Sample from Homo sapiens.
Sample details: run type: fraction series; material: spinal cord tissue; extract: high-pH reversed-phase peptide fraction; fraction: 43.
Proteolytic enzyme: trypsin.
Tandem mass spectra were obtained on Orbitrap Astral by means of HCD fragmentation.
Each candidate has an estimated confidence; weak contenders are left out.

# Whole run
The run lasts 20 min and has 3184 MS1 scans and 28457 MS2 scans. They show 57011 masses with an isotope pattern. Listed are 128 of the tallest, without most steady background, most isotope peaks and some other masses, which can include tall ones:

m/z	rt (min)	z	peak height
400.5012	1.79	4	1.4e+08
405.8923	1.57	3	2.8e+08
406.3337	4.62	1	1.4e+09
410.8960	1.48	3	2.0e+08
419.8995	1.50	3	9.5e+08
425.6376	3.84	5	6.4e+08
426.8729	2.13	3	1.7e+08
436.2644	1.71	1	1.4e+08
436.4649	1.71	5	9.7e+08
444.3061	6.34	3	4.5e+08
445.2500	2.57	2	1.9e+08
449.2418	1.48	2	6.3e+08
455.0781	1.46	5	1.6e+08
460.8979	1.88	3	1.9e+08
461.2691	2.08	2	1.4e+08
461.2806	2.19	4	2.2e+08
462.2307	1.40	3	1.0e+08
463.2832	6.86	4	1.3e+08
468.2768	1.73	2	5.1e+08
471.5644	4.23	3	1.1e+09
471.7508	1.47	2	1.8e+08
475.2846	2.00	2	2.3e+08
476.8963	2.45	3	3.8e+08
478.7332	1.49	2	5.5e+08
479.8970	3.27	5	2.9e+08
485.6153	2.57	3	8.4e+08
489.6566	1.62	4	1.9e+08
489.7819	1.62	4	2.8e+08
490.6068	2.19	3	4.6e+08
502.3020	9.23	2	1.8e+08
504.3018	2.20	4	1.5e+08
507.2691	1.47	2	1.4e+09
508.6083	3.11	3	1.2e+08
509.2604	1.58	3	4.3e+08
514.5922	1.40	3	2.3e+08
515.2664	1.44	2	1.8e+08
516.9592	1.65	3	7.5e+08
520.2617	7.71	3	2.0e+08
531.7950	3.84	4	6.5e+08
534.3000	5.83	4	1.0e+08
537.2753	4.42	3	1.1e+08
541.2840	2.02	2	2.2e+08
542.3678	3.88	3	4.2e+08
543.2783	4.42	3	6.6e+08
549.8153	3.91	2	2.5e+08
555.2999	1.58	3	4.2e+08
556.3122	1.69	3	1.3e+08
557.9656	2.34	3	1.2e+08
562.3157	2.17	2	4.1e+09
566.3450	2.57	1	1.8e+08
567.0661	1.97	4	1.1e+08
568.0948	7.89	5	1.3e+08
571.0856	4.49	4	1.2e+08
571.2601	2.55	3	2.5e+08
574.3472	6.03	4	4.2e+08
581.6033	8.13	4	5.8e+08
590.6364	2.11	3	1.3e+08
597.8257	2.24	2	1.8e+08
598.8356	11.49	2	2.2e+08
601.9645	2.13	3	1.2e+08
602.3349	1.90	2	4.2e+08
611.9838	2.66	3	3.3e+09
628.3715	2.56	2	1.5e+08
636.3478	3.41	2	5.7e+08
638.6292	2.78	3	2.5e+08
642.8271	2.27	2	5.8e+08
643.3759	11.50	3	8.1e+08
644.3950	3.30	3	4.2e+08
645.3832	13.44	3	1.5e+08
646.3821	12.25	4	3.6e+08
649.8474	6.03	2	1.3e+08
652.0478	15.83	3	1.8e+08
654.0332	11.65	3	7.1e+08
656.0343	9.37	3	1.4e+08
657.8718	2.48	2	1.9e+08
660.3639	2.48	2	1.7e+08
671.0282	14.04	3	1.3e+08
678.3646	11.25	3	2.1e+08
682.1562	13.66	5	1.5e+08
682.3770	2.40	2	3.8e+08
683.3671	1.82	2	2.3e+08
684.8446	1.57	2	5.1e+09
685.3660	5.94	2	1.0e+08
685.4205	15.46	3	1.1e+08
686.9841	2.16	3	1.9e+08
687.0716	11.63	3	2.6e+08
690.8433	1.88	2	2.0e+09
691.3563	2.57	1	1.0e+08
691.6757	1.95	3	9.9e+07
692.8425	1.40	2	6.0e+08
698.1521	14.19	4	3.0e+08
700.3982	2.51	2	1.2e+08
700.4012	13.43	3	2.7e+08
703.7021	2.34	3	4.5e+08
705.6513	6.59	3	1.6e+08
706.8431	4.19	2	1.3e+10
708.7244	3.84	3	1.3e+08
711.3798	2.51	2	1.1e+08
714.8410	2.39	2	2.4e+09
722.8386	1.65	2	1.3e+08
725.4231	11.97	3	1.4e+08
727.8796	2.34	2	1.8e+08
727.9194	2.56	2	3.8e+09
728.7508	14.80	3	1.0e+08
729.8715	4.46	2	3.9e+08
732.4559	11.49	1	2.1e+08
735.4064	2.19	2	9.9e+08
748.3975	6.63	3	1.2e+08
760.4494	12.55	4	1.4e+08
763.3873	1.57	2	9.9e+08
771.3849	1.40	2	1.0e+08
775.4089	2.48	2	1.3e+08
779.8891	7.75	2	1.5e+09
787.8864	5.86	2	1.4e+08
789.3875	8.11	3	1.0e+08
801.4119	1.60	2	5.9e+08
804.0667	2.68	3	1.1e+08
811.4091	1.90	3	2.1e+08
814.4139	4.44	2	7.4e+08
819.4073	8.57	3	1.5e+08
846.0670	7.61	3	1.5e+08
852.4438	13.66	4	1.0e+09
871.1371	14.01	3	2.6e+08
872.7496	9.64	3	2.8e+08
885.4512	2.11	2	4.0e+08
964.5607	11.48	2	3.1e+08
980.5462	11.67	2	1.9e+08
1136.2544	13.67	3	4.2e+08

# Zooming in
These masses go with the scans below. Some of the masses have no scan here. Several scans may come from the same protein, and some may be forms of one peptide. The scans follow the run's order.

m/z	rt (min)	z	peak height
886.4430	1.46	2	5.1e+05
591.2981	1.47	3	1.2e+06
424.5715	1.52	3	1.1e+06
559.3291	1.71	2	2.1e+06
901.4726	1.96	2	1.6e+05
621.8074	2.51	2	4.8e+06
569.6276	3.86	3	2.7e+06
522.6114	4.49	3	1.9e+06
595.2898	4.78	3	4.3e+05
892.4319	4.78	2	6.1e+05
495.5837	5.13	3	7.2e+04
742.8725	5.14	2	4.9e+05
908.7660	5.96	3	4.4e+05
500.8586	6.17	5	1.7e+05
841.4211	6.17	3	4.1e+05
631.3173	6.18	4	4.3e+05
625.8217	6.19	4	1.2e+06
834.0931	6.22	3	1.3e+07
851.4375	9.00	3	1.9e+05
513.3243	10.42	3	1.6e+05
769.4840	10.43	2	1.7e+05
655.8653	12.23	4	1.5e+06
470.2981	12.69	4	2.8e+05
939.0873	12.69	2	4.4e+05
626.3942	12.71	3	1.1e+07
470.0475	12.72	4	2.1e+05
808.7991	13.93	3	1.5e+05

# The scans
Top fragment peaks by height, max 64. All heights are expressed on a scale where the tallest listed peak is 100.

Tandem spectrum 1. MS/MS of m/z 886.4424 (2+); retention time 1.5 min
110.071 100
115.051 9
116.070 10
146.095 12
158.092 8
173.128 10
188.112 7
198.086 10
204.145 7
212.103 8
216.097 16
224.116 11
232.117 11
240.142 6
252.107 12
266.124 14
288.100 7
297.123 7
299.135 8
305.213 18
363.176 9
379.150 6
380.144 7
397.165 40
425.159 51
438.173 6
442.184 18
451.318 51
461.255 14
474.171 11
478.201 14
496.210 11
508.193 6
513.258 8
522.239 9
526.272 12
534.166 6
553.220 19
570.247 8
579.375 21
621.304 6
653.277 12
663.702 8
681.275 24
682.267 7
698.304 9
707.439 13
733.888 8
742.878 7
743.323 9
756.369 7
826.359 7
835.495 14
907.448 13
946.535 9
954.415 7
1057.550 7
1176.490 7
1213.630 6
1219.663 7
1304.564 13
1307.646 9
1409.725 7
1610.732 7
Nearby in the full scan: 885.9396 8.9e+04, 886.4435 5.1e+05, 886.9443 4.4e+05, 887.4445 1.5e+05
Rank 1: (+42.01)-MNHQQQQQQQK(+304.21) (prob. 99%)
Source protein: Ubiquitin carboxyl-terminal hydrolase 7 (USP7, Q93009)
Peak assignments:
110.071 100 H immonium
115.051 9 unknown
116.070 10 unknown
146.095 12 unknown
158.092 8 unknown
173.128 10 unknown
188.112 7 unknown
198.086 10 unknown
204.145 7 unknown
212.103 8 unknown
216.097 16 unknown
224.116 11 unknown
232.117 11 unknown
240.142 6 unknown
252.107 12 internal-NH
266.124 14 internal-HQ
288.100 7 b2+
297.123 7 unknown
299.135 8 unknown
305.213 18 intact tag
363.176 9 unknown
379.150 6 unknown
380.144 7 unknown
397.165 40 a3+
425.159 51 b3+
438.173 6 unknown
442.184 18 unknown
451.318 51 y1+
461.255 14 unknown
474.171 11 unknown
478.201 14 unknown
496.210 11 unknown
508.193 6 unknown
513.258 8 unknown
522.239 9 internal-HQQQ
526.272 12 unknown
534.166 6 unknown
553.220 19 b4+
570.247 8 unknown
579.375 21 y2+
621.304 6 unknown
653.277 12 a5+
663.702 8 unknown
681.275 24 b5+
682.267 7 unknown
698.304 9 unknown
707.439 13 y3+
733.888 8 unknown
742.878 7 unknown
743.323 9 unknown
756.369 7 unknown
826.359 7 unknown
835.495 14 y4+
907.448 13 unknown
946.535 9 y5-NH3+
954.415 7 unknown
1057.550 7 unknown
1176.490 7 b9-NH3+
1213.630 6 unknown
1219.663 7 y7+
1304.564 13 unknown
1307.646 9 unknown
1409.725 7 unknown
1610.732 7 unknown

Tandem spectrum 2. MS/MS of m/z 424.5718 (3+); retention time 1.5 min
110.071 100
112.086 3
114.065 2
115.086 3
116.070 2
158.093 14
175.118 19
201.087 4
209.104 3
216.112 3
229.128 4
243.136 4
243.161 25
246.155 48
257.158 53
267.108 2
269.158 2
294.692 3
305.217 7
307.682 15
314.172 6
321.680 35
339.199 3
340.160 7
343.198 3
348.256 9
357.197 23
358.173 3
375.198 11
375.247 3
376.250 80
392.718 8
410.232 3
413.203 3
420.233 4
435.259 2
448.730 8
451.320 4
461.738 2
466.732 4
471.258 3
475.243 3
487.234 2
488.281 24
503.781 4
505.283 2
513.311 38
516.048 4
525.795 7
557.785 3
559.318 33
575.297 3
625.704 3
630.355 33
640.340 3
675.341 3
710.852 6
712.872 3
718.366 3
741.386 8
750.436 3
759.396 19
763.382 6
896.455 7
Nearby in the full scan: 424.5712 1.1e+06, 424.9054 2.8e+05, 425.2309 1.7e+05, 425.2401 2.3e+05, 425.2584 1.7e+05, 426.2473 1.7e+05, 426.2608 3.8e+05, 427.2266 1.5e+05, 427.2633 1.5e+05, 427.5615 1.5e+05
Rank 1: (+304.21)-AHEAALEAR (prob. 99%)
Source protein: ELKS/Rab6-interacting/CAST family member 1 (ERC1, Q8IUD2)
Peak assignments:
110.071 100 H immonium
112.086 3 R-NH3 immonium
114.065 2 unknown
115.086 3 unknown
116.070 2 unknown
158.093 14 y1-NH3+
175.118 19 y1+
201.087 4 internal-EA
209.104 3 unknown
216.112 3 unknown
229.128 4 y2-NH3+
243.136 4 unknown
243.161 25 unknown
246.155 48 y2+
257.158 53 b2++
267.108 2 internal-HE
269.158 2 unknown
294.692 3 unknown
305.217 7 unknown
307.682 15 unknown
314.172 6 internal-ALE
321.680 35 b3++
339.199 3 unknown
340.160 7 unknown
343.198 3 unknown
348.256 9 a1+
357.197 23 b4++
358.173 3 y3-NH3+
375.198 11 y3+
375.247 3 unknown
376.250 80 b1+
392.718 8 b5++
410.232 3 unknown
413.203 3 unknown
420.233 4 unknown
435.259 2 unknown
448.730 8 y8++
451.320 4 unknown
461.738 2 unknown
466.732 4 unknown
471.258 3 y4-NH3+
475.243 3 unknown
487.234 2 unknown
488.281 24 y4+
503.781 4 unknown
505.283 2 unknown
513.311 38 b2+
516.048 4 unknown
525.795 7 unknown
557.785 3 unknown
559.318 33 y5+
575.297 3 unknown
625.704 3 unknown
630.355 33 y6+
640.340 3 unknown
675.341 3 unknown
710.852 6 unknown
712.872 3 unknown
718.366 3 unknown
741.386 8 y7-H2O+
750.436 3 unknown
759.396 19 y7+
763.382 6 unknown
896.455 7 y8+

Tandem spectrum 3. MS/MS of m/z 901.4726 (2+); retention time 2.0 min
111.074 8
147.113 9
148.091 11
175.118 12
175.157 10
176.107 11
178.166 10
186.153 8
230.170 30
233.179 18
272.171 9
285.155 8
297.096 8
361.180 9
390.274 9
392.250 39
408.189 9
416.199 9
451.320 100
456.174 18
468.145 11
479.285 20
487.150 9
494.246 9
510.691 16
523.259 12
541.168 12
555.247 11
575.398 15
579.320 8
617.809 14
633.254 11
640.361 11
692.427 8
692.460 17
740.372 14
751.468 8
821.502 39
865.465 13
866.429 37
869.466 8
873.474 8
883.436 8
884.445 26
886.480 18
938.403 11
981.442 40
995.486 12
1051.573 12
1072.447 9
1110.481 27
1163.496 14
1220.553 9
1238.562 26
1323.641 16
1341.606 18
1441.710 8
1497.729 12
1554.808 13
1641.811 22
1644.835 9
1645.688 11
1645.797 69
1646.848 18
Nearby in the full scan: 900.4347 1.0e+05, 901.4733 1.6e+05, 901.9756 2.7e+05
Rank 1: (+304.21)-SSQGSDDEQIK(+304.21) (prob. 99%)
Source protein: Septin-10 (SEPTIN10, Q9P0V9)
Peak assignments:
111.074 8 unknown
147.113 9 unknown
148.091 11 unknown
175.118 12 unknown
175.157 10 unknown
176.107 11 unknown
178.166 10 unknown
186.153 8 unknown
230.170 30 unknown
233.179 18 unknown
272.171 9 unknown
285.155 8 unknown
297.096 8 unknown
361.180 9 unknown
390.274 9 unknown
392.250 39 b1+
408.189 9 unknown
416.199 9 unknown
451.320 100 y1+
456.174 18 unknown
468.145 11 unknown
479.285 20 b2+
487.150 9 unknown
494.246 9 unknown
510.691 16 unknown
523.259 12 unknown
541.168 12 unknown
555.247 11 unknown
575.398 15 unknown
579.320 8 unknown
617.809 14 unknown
633.254 11 unknown
640.361 11 unknown
692.427 8 unknown
692.460 17 y3+
740.372 14 unknown
751.468 8 unknown
821.502 39 y4+
865.465 13 unknown
866.429 37 b6+
869.466 8 unknown
873.474 8 unknown
883.436 8 unknown
884.445 26 unknown
886.480 18 unknown
938.403 11 unknown
981.442 40 b7+
995.486 12 unknown
1051.573 12 y6+
1072.447 9 unknown
1110.481 27 b8+
1163.496 14 unknown
1220.553 9 b9-H2O+
1238.562 26 b9+
1323.641 16 unknown
1341.606 18 unknown
1441.710 8 unknown
1497.729 12 unknown
1554.808 13 unknown
1641.811 22 unknown
1644.835 9 unknown
1645.688 11 unknown
1645.797 69 unknown
1646.848 18 unknown

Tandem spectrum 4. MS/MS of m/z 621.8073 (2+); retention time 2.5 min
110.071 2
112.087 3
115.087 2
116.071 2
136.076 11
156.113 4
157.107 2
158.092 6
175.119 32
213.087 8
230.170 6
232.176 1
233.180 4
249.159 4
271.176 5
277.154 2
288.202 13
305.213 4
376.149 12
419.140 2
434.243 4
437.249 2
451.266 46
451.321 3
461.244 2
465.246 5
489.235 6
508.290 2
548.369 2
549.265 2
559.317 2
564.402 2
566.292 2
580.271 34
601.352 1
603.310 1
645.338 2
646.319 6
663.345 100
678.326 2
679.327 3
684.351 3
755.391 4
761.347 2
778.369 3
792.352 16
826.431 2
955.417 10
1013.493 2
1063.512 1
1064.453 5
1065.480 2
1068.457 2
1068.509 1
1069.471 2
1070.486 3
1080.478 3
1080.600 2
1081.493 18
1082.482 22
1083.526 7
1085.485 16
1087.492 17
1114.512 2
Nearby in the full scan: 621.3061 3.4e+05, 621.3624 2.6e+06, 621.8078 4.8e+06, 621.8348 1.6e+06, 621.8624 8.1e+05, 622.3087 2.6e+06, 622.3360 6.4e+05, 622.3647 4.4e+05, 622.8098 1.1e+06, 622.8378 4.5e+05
Rank 1: (+304.21)-C(+57.02)DPDYLR (prob. 99%)
Source protein: CKLF-like MARVEL transmembrane domain-containing protein 4 (CMTM4, Q8IZR5)
Peak assignments:
110.071 2 unknown
112.087 3 R-NH3 immonium
115.087 2 unknown
116.071 2 unknown
136.076 11 Y immonium
156.113 4 unknown
157.107 2 y1-H2O+
158.092 6 y1-NH3+
175.119 32 y1+
213.087 8 internal-DP
230.170 6 unknown
232.176 1 unknown
233.180 4 unknown
249.159 4 internal-YL-CO
271.176 5 y2-NH3+
277.154 2 internal-YL
288.202 13 y2+
305.213 4 intact tag
376.149 12 internal-PDY
419.140 2 unknown
434.243 4 y3-NH3+
437.249 2 a1+
451.266 46 y3+
451.321 3 unknown
461.244 2 unknown
465.246 5 b1+
489.235 6 internal-PDYL
508.290 2 unknown
548.369 2 unknown
549.265 2 y4-NH3+
559.317 2 unknown
564.402 2 unknown
566.292 2 y4+
580.271 34 b2+
601.352 1 unknown
603.310 1 unknown
645.338 2 y5-H2O+
646.319 6 y5-NH3+
663.345 100 y5+
678.326 2 unknown
679.327 3 unknown
684.351 3 unknown
755.391 4 unknown
761.347 2 y6-NH3+
778.369 3 y6+
792.352 16 b4+
826.431 2 unknown
955.417 10 b5+
1013.493 2 unknown
1063.512 1 unknown
1064.453 5 unknown
1065.480 2 unknown
1068.457 2 unknown
1068.509 1 b6+
1069.471 2 unknown
1070.486 3 unknown
1080.478 3 unknown
1080.600 2 unknown
1081.493 18 unknown
1082.482 22 unknown
1083.526 7 unknown
1085.485 16 unknown
1087.492 17 unknown
1114.512 2 unknown

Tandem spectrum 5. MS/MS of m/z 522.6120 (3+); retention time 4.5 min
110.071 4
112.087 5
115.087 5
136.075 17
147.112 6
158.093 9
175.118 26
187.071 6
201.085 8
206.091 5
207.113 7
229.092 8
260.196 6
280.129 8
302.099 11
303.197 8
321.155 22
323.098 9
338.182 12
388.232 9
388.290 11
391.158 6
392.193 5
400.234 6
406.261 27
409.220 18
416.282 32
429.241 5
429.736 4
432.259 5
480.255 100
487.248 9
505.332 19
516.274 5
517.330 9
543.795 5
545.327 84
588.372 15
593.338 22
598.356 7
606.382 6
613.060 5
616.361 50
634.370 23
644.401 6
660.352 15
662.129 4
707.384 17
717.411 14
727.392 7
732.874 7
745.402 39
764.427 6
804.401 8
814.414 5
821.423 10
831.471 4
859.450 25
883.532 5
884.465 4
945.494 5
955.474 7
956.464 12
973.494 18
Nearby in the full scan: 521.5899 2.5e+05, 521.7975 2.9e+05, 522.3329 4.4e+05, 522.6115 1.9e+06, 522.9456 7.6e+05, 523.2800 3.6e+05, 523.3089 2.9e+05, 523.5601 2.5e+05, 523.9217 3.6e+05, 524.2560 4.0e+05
Rank 1: (+304.21)-C(+57.02)RSHQLAAYR (prob. 99%)
Source protein: Protein TANC1 (TANC1, Q9C0D5)
Peak assignments:
110.071 4 H immonium
112.087 5 R-NH3 immonium
115.087 5 unknown
136.075 17 Y immonium
147.112 6 unknown
158.093 9 y1-NH3+
175.118 26 y1+
187.071 6 unknown
201.085 8 unknown
206.091 5 unknown
207.113 7 unknown
229.092 8 unknown
260.196 6 unknown
280.129 8 unknown
302.099 11 unknown
303.197 8 unknown
321.155 22 y2-NH3+
323.098 9 unknown
338.182 12 y2+
388.232 9 unknown
388.290 11 unknown
391.158 6 unknown
392.193 5 y3-NH3+
400.234 6 unknown
406.261 27 unknown
409.220 18 y3+
416.282 32 unknown
429.241 5 unknown
429.736 4 y7++
432.259 5 unknown
480.255 100 y4+
487.248 9 b5++
505.332 19 unknown
516.274 5 unknown
517.330 9 unknown
543.795 5 b6++
545.327 84 unknown
588.372 15 unknown
593.338 22 y5+
598.356 7 unknown
606.382 6 unknown
613.060 5 unknown
616.361 50 unknown
634.370 23 unknown
644.401 6 unknown
660.352 15 unknown
662.129 4 unknown
707.384 17 unknown
717.411 14 unknown
727.392 7 unknown
732.874 7 unknown
745.402 39 unknown
764.427 6 unknown
804.401 8 unknown
814.414 5 unknown
821.423 10 unknown
831.471 4 unknown
859.450 25 unknown
883.532 5 unknown
884.465 4 unknown
945.494 5 y8+
955.474 7 b5-H2O+
956.464 12 b5-NH3+
973.494 18 b5+

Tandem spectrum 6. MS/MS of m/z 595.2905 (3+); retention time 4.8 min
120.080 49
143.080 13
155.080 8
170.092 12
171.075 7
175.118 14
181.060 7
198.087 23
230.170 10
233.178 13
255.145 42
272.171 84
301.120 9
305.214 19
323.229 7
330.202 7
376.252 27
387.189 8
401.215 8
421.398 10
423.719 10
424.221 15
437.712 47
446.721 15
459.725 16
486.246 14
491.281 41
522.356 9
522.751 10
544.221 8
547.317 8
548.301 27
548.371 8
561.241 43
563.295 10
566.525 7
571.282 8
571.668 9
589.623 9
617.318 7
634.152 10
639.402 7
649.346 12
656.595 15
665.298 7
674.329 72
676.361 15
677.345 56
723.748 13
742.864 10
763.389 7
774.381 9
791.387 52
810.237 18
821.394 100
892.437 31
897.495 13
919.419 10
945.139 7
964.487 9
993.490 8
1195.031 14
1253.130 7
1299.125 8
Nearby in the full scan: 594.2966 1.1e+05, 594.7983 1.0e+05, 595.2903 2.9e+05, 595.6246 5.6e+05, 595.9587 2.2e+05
Rank 1: (+304.21)-ADGENTAFLC(+57.02)EPR (prob. 99%)
Source protein: Protein TANC1 (TANC1, Q9C0D5)
Peak assignments:
120.080 49 F immonium
143.080 13 unknown
155.080 8 unknown
170.092 12 unknown
171.075 7 unknown
175.118 14 y1+
181.060 7 unknown
198.087 23 unknown
230.170 10 unknown
233.178 13 unknown
255.145 42 y2-NH3+
272.171 84 y2+
301.120 9 unknown
305.214 19 intact tag
323.229 7 unknown
330.202 7 unknown
376.252 27 b1+
387.189 8 unknown
401.215 8 y3+
421.398 10 unknown
423.719 10 unknown
424.221 15 unknown
437.712 47 y7-H2O++
446.721 15 y7++
459.725 16 unknown
486.246 14 unknown
491.281 41 b2+
522.356 9 unknown
522.751 10 unknown
544.221 8 y4-NH3+
547.317 8 unknown
548.301 27 b3+
548.371 8 unknown
561.241 43 y4+
563.295 10 unknown
566.525 7 unknown
571.282 8 unknown
571.668 9 unknown
589.623 9 prec-NH3+++
617.318 7 unknown
634.152 10 unknown
639.402 7 unknown
649.346 12 a4+
656.595 15 unknown
665.298 7 unknown
674.329 72 y5+
676.361 15 unknown
677.345 56 b4+
723.748 13 unknown
742.864 10 unknown
763.389 7 a5+
774.381 9 unknown
791.387 52 b5+
810.237 18 unknown
821.394 100 y6+
892.437 31 b6+
897.495 13 unknown
919.419 10 unknown
945.139 7 unknown
964.487 9 unknown
993.490 8 y8+
1195.031 14 unknown
1253.130 7 unknown
1299.125 8 unknown

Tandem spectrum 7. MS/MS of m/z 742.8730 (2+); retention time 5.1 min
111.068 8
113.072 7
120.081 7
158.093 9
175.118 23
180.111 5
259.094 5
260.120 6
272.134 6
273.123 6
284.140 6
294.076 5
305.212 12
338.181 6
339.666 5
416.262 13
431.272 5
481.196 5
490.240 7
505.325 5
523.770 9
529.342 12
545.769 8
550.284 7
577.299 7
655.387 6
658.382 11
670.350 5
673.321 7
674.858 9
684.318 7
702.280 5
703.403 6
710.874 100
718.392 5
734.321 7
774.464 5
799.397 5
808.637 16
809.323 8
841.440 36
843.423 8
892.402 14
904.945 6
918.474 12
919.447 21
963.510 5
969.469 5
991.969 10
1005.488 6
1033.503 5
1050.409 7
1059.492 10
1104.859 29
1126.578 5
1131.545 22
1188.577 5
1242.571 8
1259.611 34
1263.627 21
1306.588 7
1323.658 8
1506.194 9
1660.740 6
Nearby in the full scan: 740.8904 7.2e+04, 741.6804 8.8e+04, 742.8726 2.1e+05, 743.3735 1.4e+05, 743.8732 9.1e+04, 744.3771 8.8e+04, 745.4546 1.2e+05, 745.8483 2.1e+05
Rank 1: (+304.21)-M(+15.99)DMEEIIQR (prob. 90%)
Source protein: Polyadenylate-binding protein-interacting protein 1 (PAIP1, Q9H074)
Peak assignments:
111.068 8 unknown
113.072 7 unknown
120.081 7 unknown
158.093 9 y1-NH3+
175.118 23 y1+
180.111 5 unknown
259.094 5 unknown
260.120 6 unknown
272.134 6 unknown
273.123 6 unknown
284.140 6 unknown
294.076 5 unknown
305.212 12 intact tag
338.181 6 unknown
339.666 5 unknown
416.262 13 y3+
431.272 5 unknown
481.196 5 unknown
490.240 7 unknown
505.325 5 unknown
523.770 9 unknown
529.342 12 y4+
545.769 8 unknown
550.284 7 unknown
577.299 7 unknown
655.387 6 unknown
658.382 11 y5+
670.350 5 unknown
673.321 7 unknown
674.858 9 unknown
684.318 7 unknown
702.280 5 unknown
703.403 6 unknown
710.874 100 prec-CH4SO++
718.392 5 unknown
734.321 7 unknown
774.464 5 unknown
799.397 5 unknown
808.637 16 unknown
809.323 8 unknown
841.440 36 unknown
843.423 8 unknown
892.402 14 b5-CH4SO+
904.945 6 unknown
918.474 12 y7+
919.447 21 unknown
963.510 5 unknown
969.469 5 unknown
991.969 10 unknown
1005.488 6 b6-CH4SO+
1033.503 5 y8+
1050.409 7 unknown
1059.492 10 unknown
1104.859 29 unknown
1126.578 5 unknown
1131.545 22 unknown
1188.577 5 unknown
1242.571 8 unknown
1259.611 34 unknown
1263.627 21 unknown
1306.588 7 unknown
1323.658 8 unknown
1506.194 9 unknown
1660.740 6 unknown

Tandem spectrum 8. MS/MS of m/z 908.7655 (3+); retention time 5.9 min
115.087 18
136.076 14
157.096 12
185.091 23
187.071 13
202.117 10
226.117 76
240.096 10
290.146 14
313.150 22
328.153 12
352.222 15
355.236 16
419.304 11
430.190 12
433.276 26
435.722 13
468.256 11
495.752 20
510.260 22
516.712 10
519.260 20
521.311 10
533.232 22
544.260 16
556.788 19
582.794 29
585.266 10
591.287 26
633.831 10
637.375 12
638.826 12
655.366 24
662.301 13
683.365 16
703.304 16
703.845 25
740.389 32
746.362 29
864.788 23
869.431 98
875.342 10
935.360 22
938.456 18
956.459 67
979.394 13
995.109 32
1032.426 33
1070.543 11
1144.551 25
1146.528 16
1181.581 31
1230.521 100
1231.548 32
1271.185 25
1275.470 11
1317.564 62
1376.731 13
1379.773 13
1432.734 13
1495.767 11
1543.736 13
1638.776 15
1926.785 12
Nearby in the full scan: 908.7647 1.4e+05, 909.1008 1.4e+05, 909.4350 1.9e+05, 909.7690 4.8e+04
Rank 1: (+304.21)-QSYGESPQLLSPTPTEGDQDDR (prob. 99%)
Source protein: Isoform 3 of Actin-binding LIM protein 2 (ABLIM2, Q6H8Q1-3) (or a close relative)
Peak assignments:
115.087 18 unknown
136.076 14 Y immonium
157.096 12 internal-SP-CO
185.091 23 internal-SP
187.071 13 internal-GE
202.117 10 unknown
226.117 76 internal-PQ
240.096 10 unknown
290.146 14 y2+
313.150 22 internal-SPQ
328.153 12 internal-PTE
352.222 15 unknown
355.236 16 internal-QLL
419.304 11 unknown
430.190 12 unknown
433.276 26 b1+
435.722 13 unknown
468.256 11 unknown
495.752 20 unknown
510.260 22 unknown
516.712 10 y9++
519.260 20 unknown
521.311 10 unknown
533.232 22 y4+
544.260 16 unknown
556.788 19 unknown
582.794 29 unknown
585.266 10 unknown
591.287 26 unknown
633.831 10 unknown
637.375 12 unknown
638.826 12 unknown
655.366 24 a3+
662.301 13 unknown
683.365 16 b3+
703.304 16 unknown
703.845 25 unknown
740.389 32 b4+
746.362 29 unknown
864.788 23 unknown
869.431 98 b5+
875.342 10 unknown
935.360 22 y8+
938.456 18 b6-H2O+
956.459 67 b6+
979.394 13 unknown
995.109 32 unknown
1032.426 33 y9+
1070.543 11 unknown
1144.551 25 unknown
1146.528 16 y21++
1181.581 31 b8+
1230.521 100 y11+
1231.548 32 unknown
1271.185 25 unknown
1275.470 11 unknown
1317.564 62 y12+
1376.731 13 unknown
1379.773 13 unknown
1432.734 13 unknown
1495.767 11 unknown
1543.736 13 y14+
1638.776 15 unknown
1926.785 12 unknown

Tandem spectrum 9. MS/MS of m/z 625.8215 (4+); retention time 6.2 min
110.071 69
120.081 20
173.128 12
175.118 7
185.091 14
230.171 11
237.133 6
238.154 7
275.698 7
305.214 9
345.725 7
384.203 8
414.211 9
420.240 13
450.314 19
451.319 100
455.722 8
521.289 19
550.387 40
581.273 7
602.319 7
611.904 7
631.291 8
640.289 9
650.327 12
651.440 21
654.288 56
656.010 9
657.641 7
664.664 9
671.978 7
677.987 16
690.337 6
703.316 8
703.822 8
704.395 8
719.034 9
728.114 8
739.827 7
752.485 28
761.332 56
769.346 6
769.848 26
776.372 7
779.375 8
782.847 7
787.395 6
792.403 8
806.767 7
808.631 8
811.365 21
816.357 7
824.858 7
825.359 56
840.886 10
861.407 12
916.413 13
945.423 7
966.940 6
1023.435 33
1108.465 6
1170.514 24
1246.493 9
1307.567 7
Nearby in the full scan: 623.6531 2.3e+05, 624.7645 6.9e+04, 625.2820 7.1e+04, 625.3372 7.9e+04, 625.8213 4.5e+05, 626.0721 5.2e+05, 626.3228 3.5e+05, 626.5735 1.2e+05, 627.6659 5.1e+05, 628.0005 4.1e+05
Rank 1: (+304.21)-DTEEEDFHVDQVTTVK(+304.21) (prob. 99%)
Source protein: Alpha-1-antitrypsin (SERPINA1, P01009)
Peak assignments:
110.071 69 H immonium
120.081 20 F immonium
173.128 12 unknown
175.118 7 unknown
185.091 14 unknown
230.171 11 unknown
237.133 6 internal-HV
238.154 7 unknown
275.698 7 y2++
305.214 9 intact tag
345.725 7 unknown
384.203 8 internal-FHV
414.211 9 unknown
420.240 13 b1+
450.314 19 unknown
451.319 100 y1+
455.722 8 unknown
521.289 19 b2+
550.387 40 y2+
581.273 7 unknown
602.319 7 unknown
611.904 7 unknown
631.291 8 unknown
640.289 9 unknown
650.327 12 b3+
651.440 21 y3+
654.288 56 b8++
656.010 9 unknown
657.641 7 unknown
664.664 9 unknown
671.978 7 unknown
677.987 16 unknown
690.337 6 unknown
703.316 8 unknown
703.822 8 b9++
704.395 8 unknown
719.034 9 unknown
728.114 8 unknown
739.827 7 unknown
752.485 28 y4+
761.332 56 b10++
769.346 6 unknown
769.848 26 unknown
776.372 7 unknown
779.375 8 b4+
782.847 7 unknown
787.395 6 unknown
792.403 8 unknown
806.767 7 unknown
808.631 8 unknown
811.365 21 unknown
816.357 7 b11-H2O++
824.858 7 unknown
825.359 56 b11++
840.886 10 unknown
861.407 12 unknown
916.413 13 b13-H2O++
945.423 7 unknown
966.940 6 b14-H2O++
1023.435 33 b6+
1108.465 6 unknown
1170.514 24 b7+
1246.493 9 unknown
1307.567 7 b8+

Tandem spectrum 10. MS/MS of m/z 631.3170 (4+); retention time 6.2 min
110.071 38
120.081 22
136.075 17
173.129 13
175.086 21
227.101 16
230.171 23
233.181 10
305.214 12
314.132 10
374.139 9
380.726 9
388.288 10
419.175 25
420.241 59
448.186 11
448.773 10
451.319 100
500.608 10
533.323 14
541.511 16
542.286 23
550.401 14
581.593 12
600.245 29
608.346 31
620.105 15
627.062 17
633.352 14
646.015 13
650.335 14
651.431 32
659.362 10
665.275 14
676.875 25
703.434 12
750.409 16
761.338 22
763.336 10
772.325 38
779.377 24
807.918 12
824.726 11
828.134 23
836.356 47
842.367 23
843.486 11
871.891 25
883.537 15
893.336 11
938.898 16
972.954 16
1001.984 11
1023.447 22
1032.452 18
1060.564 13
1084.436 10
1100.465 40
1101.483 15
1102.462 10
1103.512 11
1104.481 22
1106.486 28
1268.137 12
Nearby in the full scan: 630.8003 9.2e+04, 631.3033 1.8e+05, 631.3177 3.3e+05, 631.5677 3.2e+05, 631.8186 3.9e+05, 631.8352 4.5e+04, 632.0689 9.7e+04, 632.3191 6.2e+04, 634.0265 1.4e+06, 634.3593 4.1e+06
Relative to scan 9, this peptide measures about 21.98 Da heavier. Shared peaks include scan 9's b1+, b3+, b4+, b6+, y1+ and y3+. Shifted by that mass, divided by the ion's charge: that scan's b10++ to 772.325, b11++ to 836.356.
Rank 1: (+304.21)-DTEEEDFHVDQVTTVK(+304.21) + a sodium ion in place of a proton (+21.982 Da) (site open) (prob. 90%)
Source protein: Alpha-1-antitrypsin (SERPINA1, P01009)
Peak assignments:
110.071 38 H immonium
120.081 22 F immonium
136.075 17 unknown
173.129 13 unknown
175.086 21 unknown
227.101 16 unknown
230.171 23 unknown
233.181 10 unknown
305.214 12 intact tag
314.132 10 unknown
374.139 9 unknown
380.726 9 unknown
388.288 10 unknown
419.175 25 unknown
420.241 59 b1+
448.186 11 unknown
448.773 10 unknown
451.319 100 y1+
500.608 10 y10+++
533.323 14 unknown
541.511 16 unknown
542.286 23 unknown
550.401 14 unknown
581.593 12 unknown
600.245 29 unknown
608.346 31 y8++
620.105 15 unknown
627.062 17 prec-NH3++++
633.352 14 unknown
646.015 13 unknown
650.335 14 b3+
651.431 32 y3+
659.362 10 unknown
665.275 14 unknown
676.875 25 y9++
703.434 12 unknown
750.409 16 y10++
761.338 22 unknown
763.336 10 unknown
772.325 38 b10++
779.377 24 b4+
807.918 12 y11++
824.726 11 unknown
828.134 23 unknown
836.356 47 b11++
842.367 23 unknown
843.486 11 unknown
871.891 25 unknown
883.537 15 unknown
893.336 11 unknown
938.898 16 unknown
972.954 16 unknown
1001.984 11 unknown
1023.447 22 b6+
1032.452 18 unknown
1060.564 13 unknown
1084.436 10 unknown
1100.465 40 unknown
1101.483 15 unknown
1102.462 10 unknown
1103.512 11 unknown
1104.481 22 unknown
1106.486 28 unknown
1268.137 12 unknown

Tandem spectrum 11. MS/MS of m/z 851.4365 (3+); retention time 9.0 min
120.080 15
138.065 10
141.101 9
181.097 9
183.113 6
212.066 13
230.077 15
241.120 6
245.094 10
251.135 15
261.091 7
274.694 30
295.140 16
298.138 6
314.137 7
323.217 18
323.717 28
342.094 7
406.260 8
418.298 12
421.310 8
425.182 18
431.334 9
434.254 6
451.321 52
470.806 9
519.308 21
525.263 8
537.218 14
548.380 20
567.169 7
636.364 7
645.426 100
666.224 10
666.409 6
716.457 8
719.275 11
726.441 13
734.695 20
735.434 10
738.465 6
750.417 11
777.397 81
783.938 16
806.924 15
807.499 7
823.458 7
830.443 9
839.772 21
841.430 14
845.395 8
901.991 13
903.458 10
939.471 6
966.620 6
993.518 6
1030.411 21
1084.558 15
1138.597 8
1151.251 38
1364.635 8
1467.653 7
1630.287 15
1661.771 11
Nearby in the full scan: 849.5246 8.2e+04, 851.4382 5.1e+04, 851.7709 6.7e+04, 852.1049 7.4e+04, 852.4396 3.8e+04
Rank 1: (+304.21)-VDEEPTNEEDNLFAPPK(+304.21) (prob. 90%)
Source protein: Isoform 6 of WASH complex subunit 2C (WASHC2C, Q9Y4E1-5)
Peak assignments:
120.080 15 F immonium
138.065 10 unknown
141.101 9 unknown
181.097 9 unknown
183.113 6 unknown
212.066 13 unknown
230.077 15 unknown
241.120 6 unknown
245.094 10 unknown
251.135 15 unknown
261.091 7 unknown
274.694 30 y2++
295.140 16 unknown
298.138 6 unknown
314.137 7 unknown
323.217 18 y3++
323.717 28 unknown
342.094 7 unknown
406.260 8 unknown
418.298 12 unknown
421.310 8 unknown
425.182 18 unknown
431.334 9 unknown
434.254 6 unknown
451.321 52 y1+
470.806 9 unknown
519.308 21 b2+
525.263 8 unknown
537.218 14 unknown
548.380 20 y2+
567.169 7 unknown
636.364 7 unknown
645.426 100 y3+
666.224 10 unknown
666.409 6 unknown
716.457 8 y4+
719.275 11 unknown
726.441 13 unknown
734.695 20 unknown
735.434 10 unknown
738.465 6 unknown
750.417 11 unknown
777.397 81 b4+
783.938 16 unknown
806.924 15 unknown
807.499 7 unknown
823.458 7 unknown
830.443 9 unknown
839.772 21 unknown
841.430 14 unknown
845.395 8 unknown
901.991 13 unknown
903.458 10 unknown
939.471 6 unknown
966.620 6 unknown
993.518 6 unknown
1030.411 21 unknown
1084.558 15 unknown
1138.597 8 unknown
1151.251 38 unknown
1364.635 8 unknown
1467.653 7 unknown
1630.287 15 unknown
1661.771 11 unknown

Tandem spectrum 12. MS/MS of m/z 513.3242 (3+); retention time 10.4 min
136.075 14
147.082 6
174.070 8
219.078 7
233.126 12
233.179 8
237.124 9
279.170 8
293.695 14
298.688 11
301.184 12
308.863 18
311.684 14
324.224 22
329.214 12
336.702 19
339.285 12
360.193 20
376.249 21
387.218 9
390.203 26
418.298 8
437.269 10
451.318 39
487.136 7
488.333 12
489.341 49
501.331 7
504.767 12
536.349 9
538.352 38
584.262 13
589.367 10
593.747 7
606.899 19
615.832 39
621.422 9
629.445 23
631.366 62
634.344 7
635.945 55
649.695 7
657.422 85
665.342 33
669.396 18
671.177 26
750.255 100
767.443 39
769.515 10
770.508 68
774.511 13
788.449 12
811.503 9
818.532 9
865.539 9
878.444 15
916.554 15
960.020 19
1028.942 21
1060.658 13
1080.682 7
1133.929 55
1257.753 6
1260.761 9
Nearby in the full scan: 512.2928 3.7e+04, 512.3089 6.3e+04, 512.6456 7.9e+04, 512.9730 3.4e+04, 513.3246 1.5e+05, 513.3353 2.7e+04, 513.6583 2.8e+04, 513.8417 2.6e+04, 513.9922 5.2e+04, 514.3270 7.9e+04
Rank 1: (+304.21)-ALPALVMSK(+304.21) (prob. 99%)
Source protein: Large ribosomal subunit protein uL4 (RPL4, P36578)
Peak assignments:
136.075 14 unknown
147.082 6 unknown
174.070 8 unknown
219.078 7 unknown
233.126 12 unknown
233.179 8 unknown
237.124 9 unknown
279.170 8 unknown
293.695 14 unknown
298.688 11 unknown
301.184 12 unknown
308.863 18 unknown
311.684 14 unknown
324.224 22 unknown
329.214 12 unknown
336.702 19 unknown
339.285 12 unknown
360.193 20 unknown
376.249 21 b1+
387.218 9 unknown
390.203 26 unknown
418.298 8 unknown
437.269 10 unknown
451.318 39 y1+
487.136 7 unknown
488.333 12 unknown
489.341 49 b2+
501.331 7 unknown
504.767 12 unknown
536.349 9 unknown
538.352 38 y2+
584.262 13 unknown
589.367 10 unknown
593.747 7 unknown
606.899 19 unknown
615.832 39 unknown
621.422 9 unknown
629.445 23 unknown
631.366 62 unknown
634.344 7 unknown
635.945 55 unknown
649.695 7 unknown
657.422 85 b4+
665.342 33 unknown
669.396 18 y3+
671.177 26 unknown
750.255 100 unknown
767.443 39 unknown
769.515 10 unknown
770.508 68 b5+
774.511 13 unknown
788.449 12 unknown
811.503 9 unknown
818.532 9 unknown
865.539 9 unknown
878.444 15 unknown
916.554 15 unknown
960.020 19 unknown
1028.942 21 unknown
1060.658 13 unknown
1080.682 7 unknown
1133.929 55 unknown
1257.753 6 unknown
1260.761 9 unknown

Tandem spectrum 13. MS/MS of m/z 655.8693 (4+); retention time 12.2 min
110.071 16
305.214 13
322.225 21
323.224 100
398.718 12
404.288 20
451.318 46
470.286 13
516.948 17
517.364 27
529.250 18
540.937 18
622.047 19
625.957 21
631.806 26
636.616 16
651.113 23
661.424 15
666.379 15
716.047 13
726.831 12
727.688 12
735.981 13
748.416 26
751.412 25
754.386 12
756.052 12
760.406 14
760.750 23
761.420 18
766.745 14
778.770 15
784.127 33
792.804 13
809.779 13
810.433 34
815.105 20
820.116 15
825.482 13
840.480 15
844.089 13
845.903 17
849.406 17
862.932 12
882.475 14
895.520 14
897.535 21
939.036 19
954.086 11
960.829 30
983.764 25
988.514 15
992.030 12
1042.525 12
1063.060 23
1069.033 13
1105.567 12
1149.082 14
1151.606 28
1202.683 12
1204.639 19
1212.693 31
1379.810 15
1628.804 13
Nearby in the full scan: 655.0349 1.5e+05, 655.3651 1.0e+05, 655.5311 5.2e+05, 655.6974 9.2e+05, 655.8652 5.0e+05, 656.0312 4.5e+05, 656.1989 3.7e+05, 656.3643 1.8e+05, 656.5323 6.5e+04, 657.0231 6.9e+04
Rank 1: unidentified

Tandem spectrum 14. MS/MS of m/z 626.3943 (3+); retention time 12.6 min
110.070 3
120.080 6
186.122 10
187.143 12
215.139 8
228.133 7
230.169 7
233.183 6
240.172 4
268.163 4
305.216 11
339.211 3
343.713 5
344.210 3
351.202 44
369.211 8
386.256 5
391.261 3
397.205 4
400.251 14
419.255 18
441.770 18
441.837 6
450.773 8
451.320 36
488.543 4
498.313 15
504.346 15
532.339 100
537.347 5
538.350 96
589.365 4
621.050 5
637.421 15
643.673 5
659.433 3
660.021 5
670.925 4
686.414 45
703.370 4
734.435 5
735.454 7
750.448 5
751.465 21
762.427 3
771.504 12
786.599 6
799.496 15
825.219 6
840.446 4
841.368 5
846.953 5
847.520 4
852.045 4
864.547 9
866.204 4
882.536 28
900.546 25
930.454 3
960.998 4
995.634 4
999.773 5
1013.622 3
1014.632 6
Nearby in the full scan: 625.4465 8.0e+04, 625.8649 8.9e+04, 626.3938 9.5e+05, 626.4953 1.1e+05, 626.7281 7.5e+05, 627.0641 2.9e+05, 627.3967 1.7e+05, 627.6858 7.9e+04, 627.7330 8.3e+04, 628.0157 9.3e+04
Rank 1: (+304.21)-NIPGITLLNVSK(+304.21) (prob. 99%)
Source protein: Large ribosomal subunit protein uL4 (RPL4, P36578)
Peak assignments:
110.070 3 unknown
120.080 6 unknown
186.122 10 unknown
187.143 12 internal-IT-CO
215.139 8 internal-IT
228.133 7 internal-LN
230.169 7 unknown
233.183 6 unknown
240.172 4 unknown
268.163 4 internal-IPG
305.216 11 intact tag
339.211 3 unknown
343.713 5 unknown
344.210 3 unknown
351.202 44 unknown
369.211 8 internal-PGIT
386.256 5 unknown
391.261 3 a1+
397.205 4 unknown
400.251 14 unknown
419.255 18 b1+
441.770 18 unknown
441.837 6 unknown
450.773 8 unknown
451.320 36 y1+
488.543 4 unknown
498.313 15 unknown
504.346 15 a2+
532.339 100 b2+
537.347 5 unknown
538.350 96 y2+
589.365 4 unknown
621.050 5 unknown
637.421 15 y3+
643.673 5 unknown
659.433 3 unknown
660.021 5 unknown
670.925 4 unknown
686.414 45 b4+
703.370 4 unknown
734.435 5 y4-NH3+
735.454 7 unknown
750.448 5 unknown
751.465 21 y4+
762.427 3 unknown
771.504 12 a5+
786.599 6 unknown
799.496 15 b5+
825.219 6 unknown
840.446 4 unknown
841.368 5 unknown
846.953 5 unknown
847.520 4 y5-NH3+
852.045 4 unknown
864.547 9 y5+
866.204 4 unknown
882.536 28 b6-H2O+
900.546 25 b6+
930.454 3 unknown
960.998 4 unknown
995.634 4 unknown
999.773 5 unknown
1013.622 3 b7+
1014.632 6 unknown

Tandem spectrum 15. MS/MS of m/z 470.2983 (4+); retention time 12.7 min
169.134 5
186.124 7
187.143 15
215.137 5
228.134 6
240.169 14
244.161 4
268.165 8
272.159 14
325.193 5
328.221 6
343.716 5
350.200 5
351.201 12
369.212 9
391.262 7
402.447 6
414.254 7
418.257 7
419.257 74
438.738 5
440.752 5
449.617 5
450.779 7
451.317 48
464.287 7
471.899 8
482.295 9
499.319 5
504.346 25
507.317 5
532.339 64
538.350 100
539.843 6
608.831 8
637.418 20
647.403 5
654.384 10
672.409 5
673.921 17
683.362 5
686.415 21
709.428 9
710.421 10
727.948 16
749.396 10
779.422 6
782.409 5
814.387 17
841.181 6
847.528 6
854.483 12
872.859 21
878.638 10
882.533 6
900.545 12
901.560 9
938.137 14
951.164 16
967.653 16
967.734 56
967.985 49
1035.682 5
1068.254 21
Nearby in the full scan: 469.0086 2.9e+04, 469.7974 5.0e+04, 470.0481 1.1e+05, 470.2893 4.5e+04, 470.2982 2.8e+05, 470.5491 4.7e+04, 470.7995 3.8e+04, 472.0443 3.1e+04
Rank 1: (+304.21)-NIPGITLLNVSK(+304.21) with an M+1 precursor (prob. 99%)
Source protein: Large ribosomal subunit protein uL4 (RPL4, P36578)
Peak assignments:
169.134 5 unknown
186.124 7 unknown
187.143 15 internal-IT-CO
215.137 5 internal-IT
228.134 6 internal-LN
240.169 14 unknown
244.161 4 unknown
268.165 8 internal-IPG
272.159 14 internal-GIT
325.193 5 unknown
328.221 6 internal-ITL
343.716 5 unknown
350.200 5 unknown
351.201 12 unknown
369.212 9 internal-PGIT
391.262 7 a1+
402.447 6 unknown
414.254 7 unknown
418.257 7 unknown
419.257 74 b1+
438.738 5 unknown
440.752 5 unknown
449.617 5 unknown
450.779 7 unknown
451.317 48 y1+
464.287 7 unknown
471.899 8 unknown
482.295 9 internal-PGITL
499.319 5 unknown
504.346 25 a2+
507.317 5 unknown
532.339 64 b2+
538.350 100 y2+
539.843 6 y7++
608.831 8 unknown
637.418 20 y3+
647.403 5 unknown
654.384 10 unknown
672.409 5 unknown
673.921 17 unknown
683.362 5 unknown
686.415 21 b4+
709.428 9 unknown
710.421 10 unknown
727.948 16 unknown
749.396 10 unknown
779.422 6 unknown
782.409 5 unknown
814.387 17 unknown
841.181 6 unknown
847.528 6 unknown
854.483 12 unknown
872.859 21 unknown
878.638 10 unknown
882.533 6 b6-H2O+
900.545 12 b6+
901.560 9 unknown
938.137 14 unknown
951.164 16 unknown
967.653 16 unknown
967.734 56 unknown
967.985 49 unknown
1035.682 5 unknown
1068.254 21 unknown

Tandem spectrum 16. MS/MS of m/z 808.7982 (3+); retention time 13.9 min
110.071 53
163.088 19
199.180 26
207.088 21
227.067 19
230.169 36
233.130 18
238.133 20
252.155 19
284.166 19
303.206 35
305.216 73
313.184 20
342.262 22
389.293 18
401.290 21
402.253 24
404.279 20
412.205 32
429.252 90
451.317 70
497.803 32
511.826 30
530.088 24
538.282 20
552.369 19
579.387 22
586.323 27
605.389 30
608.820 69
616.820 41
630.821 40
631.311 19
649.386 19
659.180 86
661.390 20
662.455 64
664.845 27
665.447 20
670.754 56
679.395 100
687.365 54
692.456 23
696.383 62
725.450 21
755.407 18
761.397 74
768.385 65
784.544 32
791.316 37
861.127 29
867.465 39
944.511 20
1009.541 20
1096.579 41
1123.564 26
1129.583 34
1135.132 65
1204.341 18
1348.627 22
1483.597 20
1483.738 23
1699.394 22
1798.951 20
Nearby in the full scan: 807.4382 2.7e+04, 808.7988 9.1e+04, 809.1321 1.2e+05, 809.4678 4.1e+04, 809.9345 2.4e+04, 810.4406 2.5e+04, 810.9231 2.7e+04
Rank 1: (+304.21)-FNSDQLNHLFVLIQK(+304.21) (prob. 99%)
Source protein: Ubiquitin carboxyl-terminal hydrolase 24 (USP24, Q9UPU5)
Peak assignments:
110.071 53 H immonium
163.088 19 unknown
199.180 26 unknown
207.088 21 unknown
227.067 19 unknown
230.169 36 unknown
233.130 18 unknown
238.133 20 unknown
252.155 19 unknown
284.166 19 unknown
303.206 35 unknown
305.216 73 intact tag
313.184 20 unknown
342.262 22 unknown
389.293 18 unknown
401.290 21 unknown
402.253 24 unknown
404.279 20 unknown
412.205 32 unknown
429.252 90 unknown
451.317 70 y1+
497.803 32 unknown
511.826 30 unknown
530.088 24 unknown
538.282 20 unknown
552.369 19 unknown
579.387 22 y2+
586.323 27 unknown
605.389 30 unknown
608.820 69 unknown
616.820 41 unknown
630.821 40 b8++
631.311 19 unknown
649.386 19 unknown
659.180 86 unknown
661.390 20 unknown
662.455 64 unknown
664.845 27 unknown
665.447 20 unknown
670.754 56 unknown
679.395 100 unknown
687.365 54 b9++
692.456 23 y3+
696.383 62 unknown
725.450 21 unknown
755.407 18 unknown
761.397 74 unknown
768.385 65 b4+
784.544 32 unknown
791.316 37 unknown
861.127 29 unknown
867.465 39 unknown
944.511 20 unknown
1009.541 20 b6+
1096.579 41 unknown
1123.564 26 b7+
1129.583 34 unknown
1135.132 65 unknown
1204.341 18 unknown
1348.627 22 unknown
1483.597 20 unknown
1483.738 23 unknown
1699.394 22 unknown
1798.951 20 unknown

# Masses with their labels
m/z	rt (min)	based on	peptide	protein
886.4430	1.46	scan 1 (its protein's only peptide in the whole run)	(+42.01)-MNHQQQQQQQK(+304.21)	USP7 (rests on one peptide)
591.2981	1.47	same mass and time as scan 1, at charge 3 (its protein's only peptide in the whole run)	(+42.01)-MNHQQQQQQQK(+304.21)	USP7 (rests on one peptide)
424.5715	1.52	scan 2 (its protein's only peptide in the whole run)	(+304.21)-AHEAALEAR	ERC1 (rests on one peptide)
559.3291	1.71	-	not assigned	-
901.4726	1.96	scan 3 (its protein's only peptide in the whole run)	(+304.21)-SSQGSDDEQIK(+304.21)	SEPTIN10 (rests on one peptide)
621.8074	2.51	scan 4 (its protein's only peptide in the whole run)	(+304.21)-C(+57.02)DPDYLR	CMTM4 (rests on one peptide)
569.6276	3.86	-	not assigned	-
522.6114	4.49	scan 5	(+304.21)-C(+57.02)RSHQLAAYR	TANC1
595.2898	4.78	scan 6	(+304.21)-ADGENTAFLC(+57.02)EPR	TANC1
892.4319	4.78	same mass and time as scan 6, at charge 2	(+304.21)-ADGENTAFLC(+57.02)EPR	TANC1
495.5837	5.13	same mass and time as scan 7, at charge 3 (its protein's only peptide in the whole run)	(+304.21)-M(+15.99)DMEEIIQR	PAIP1 (rests on one peptide)
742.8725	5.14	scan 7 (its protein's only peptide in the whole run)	(+304.21)-M(+15.99)DMEEIIQR	PAIP1 (rests on one peptide)
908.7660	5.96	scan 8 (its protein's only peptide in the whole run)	(+304.21)-QSYGESPQLLSPTPTEGDQDDR	ABLIM2 (or a close relative) (rests on one peptide)
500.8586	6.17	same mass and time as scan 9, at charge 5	(+304.21)-DTEEEDFHVDQVTTVK(+304.21)	SERPINA1
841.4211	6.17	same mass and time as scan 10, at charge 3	(+304.21)-DTEEEDFHVDQVTTVK(+304.21) + a sodium ion in place of a proton (+21.982 Da) (site open)	SERPINA1
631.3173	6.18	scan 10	(+304.21)-DTEEEDFHVDQVTTVK(+304.21) with a sodium ion in place of a proton (+21.982 Da); the site is not settled	SERPINA1
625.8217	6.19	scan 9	(+304.21)-DTEEEDFHVDQVTTVK(+304.21)	SERPINA1
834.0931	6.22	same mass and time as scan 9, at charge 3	(+304.21)-DTEEEDFHVDQVTTVK(+304.21)	SERPINA1
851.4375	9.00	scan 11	(+304.21)-VDEEPTNEEDNLFAPPK(+304.21)	WASHC2C
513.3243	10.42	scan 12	(+304.21)-ALPALVMSK(+304.21)	RPL4
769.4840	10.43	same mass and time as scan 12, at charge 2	(+304.21)-ALPALVMSK(+304.21)	RPL4
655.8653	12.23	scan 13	not assigned	-
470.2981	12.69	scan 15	(+304.21)-NIPGITLLNVSK(+304.21) with an M+1 precursor	RPL4
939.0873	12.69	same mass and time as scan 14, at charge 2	(+304.21)-NIPGITLLNVSK(+304.21)	RPL4
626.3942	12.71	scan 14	(+304.21)-NIPGITLLNVSK(+304.21)	RPL4
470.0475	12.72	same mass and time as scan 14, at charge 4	(+304.21)-NIPGITLLNVSK(+304.21)	RPL4
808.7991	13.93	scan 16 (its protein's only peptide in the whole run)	(+304.21)-FNSDQLNHLFVLIQK(+304.21)	USP24 (rests on one peptide)

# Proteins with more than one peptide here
- Scans 5 and 6: 2 peptides of Protein TANC1 (TANC1, Q9C0D5). These scans cover residues 530-539 and 825-837 of its 1861 residues.
- Scans 12, 14 and 15: 2 peptides of Large ribosomal subunit protein uL4 (RPL4, P36578). These scans cover residues 132-140 and 223-234 of its 427 residues.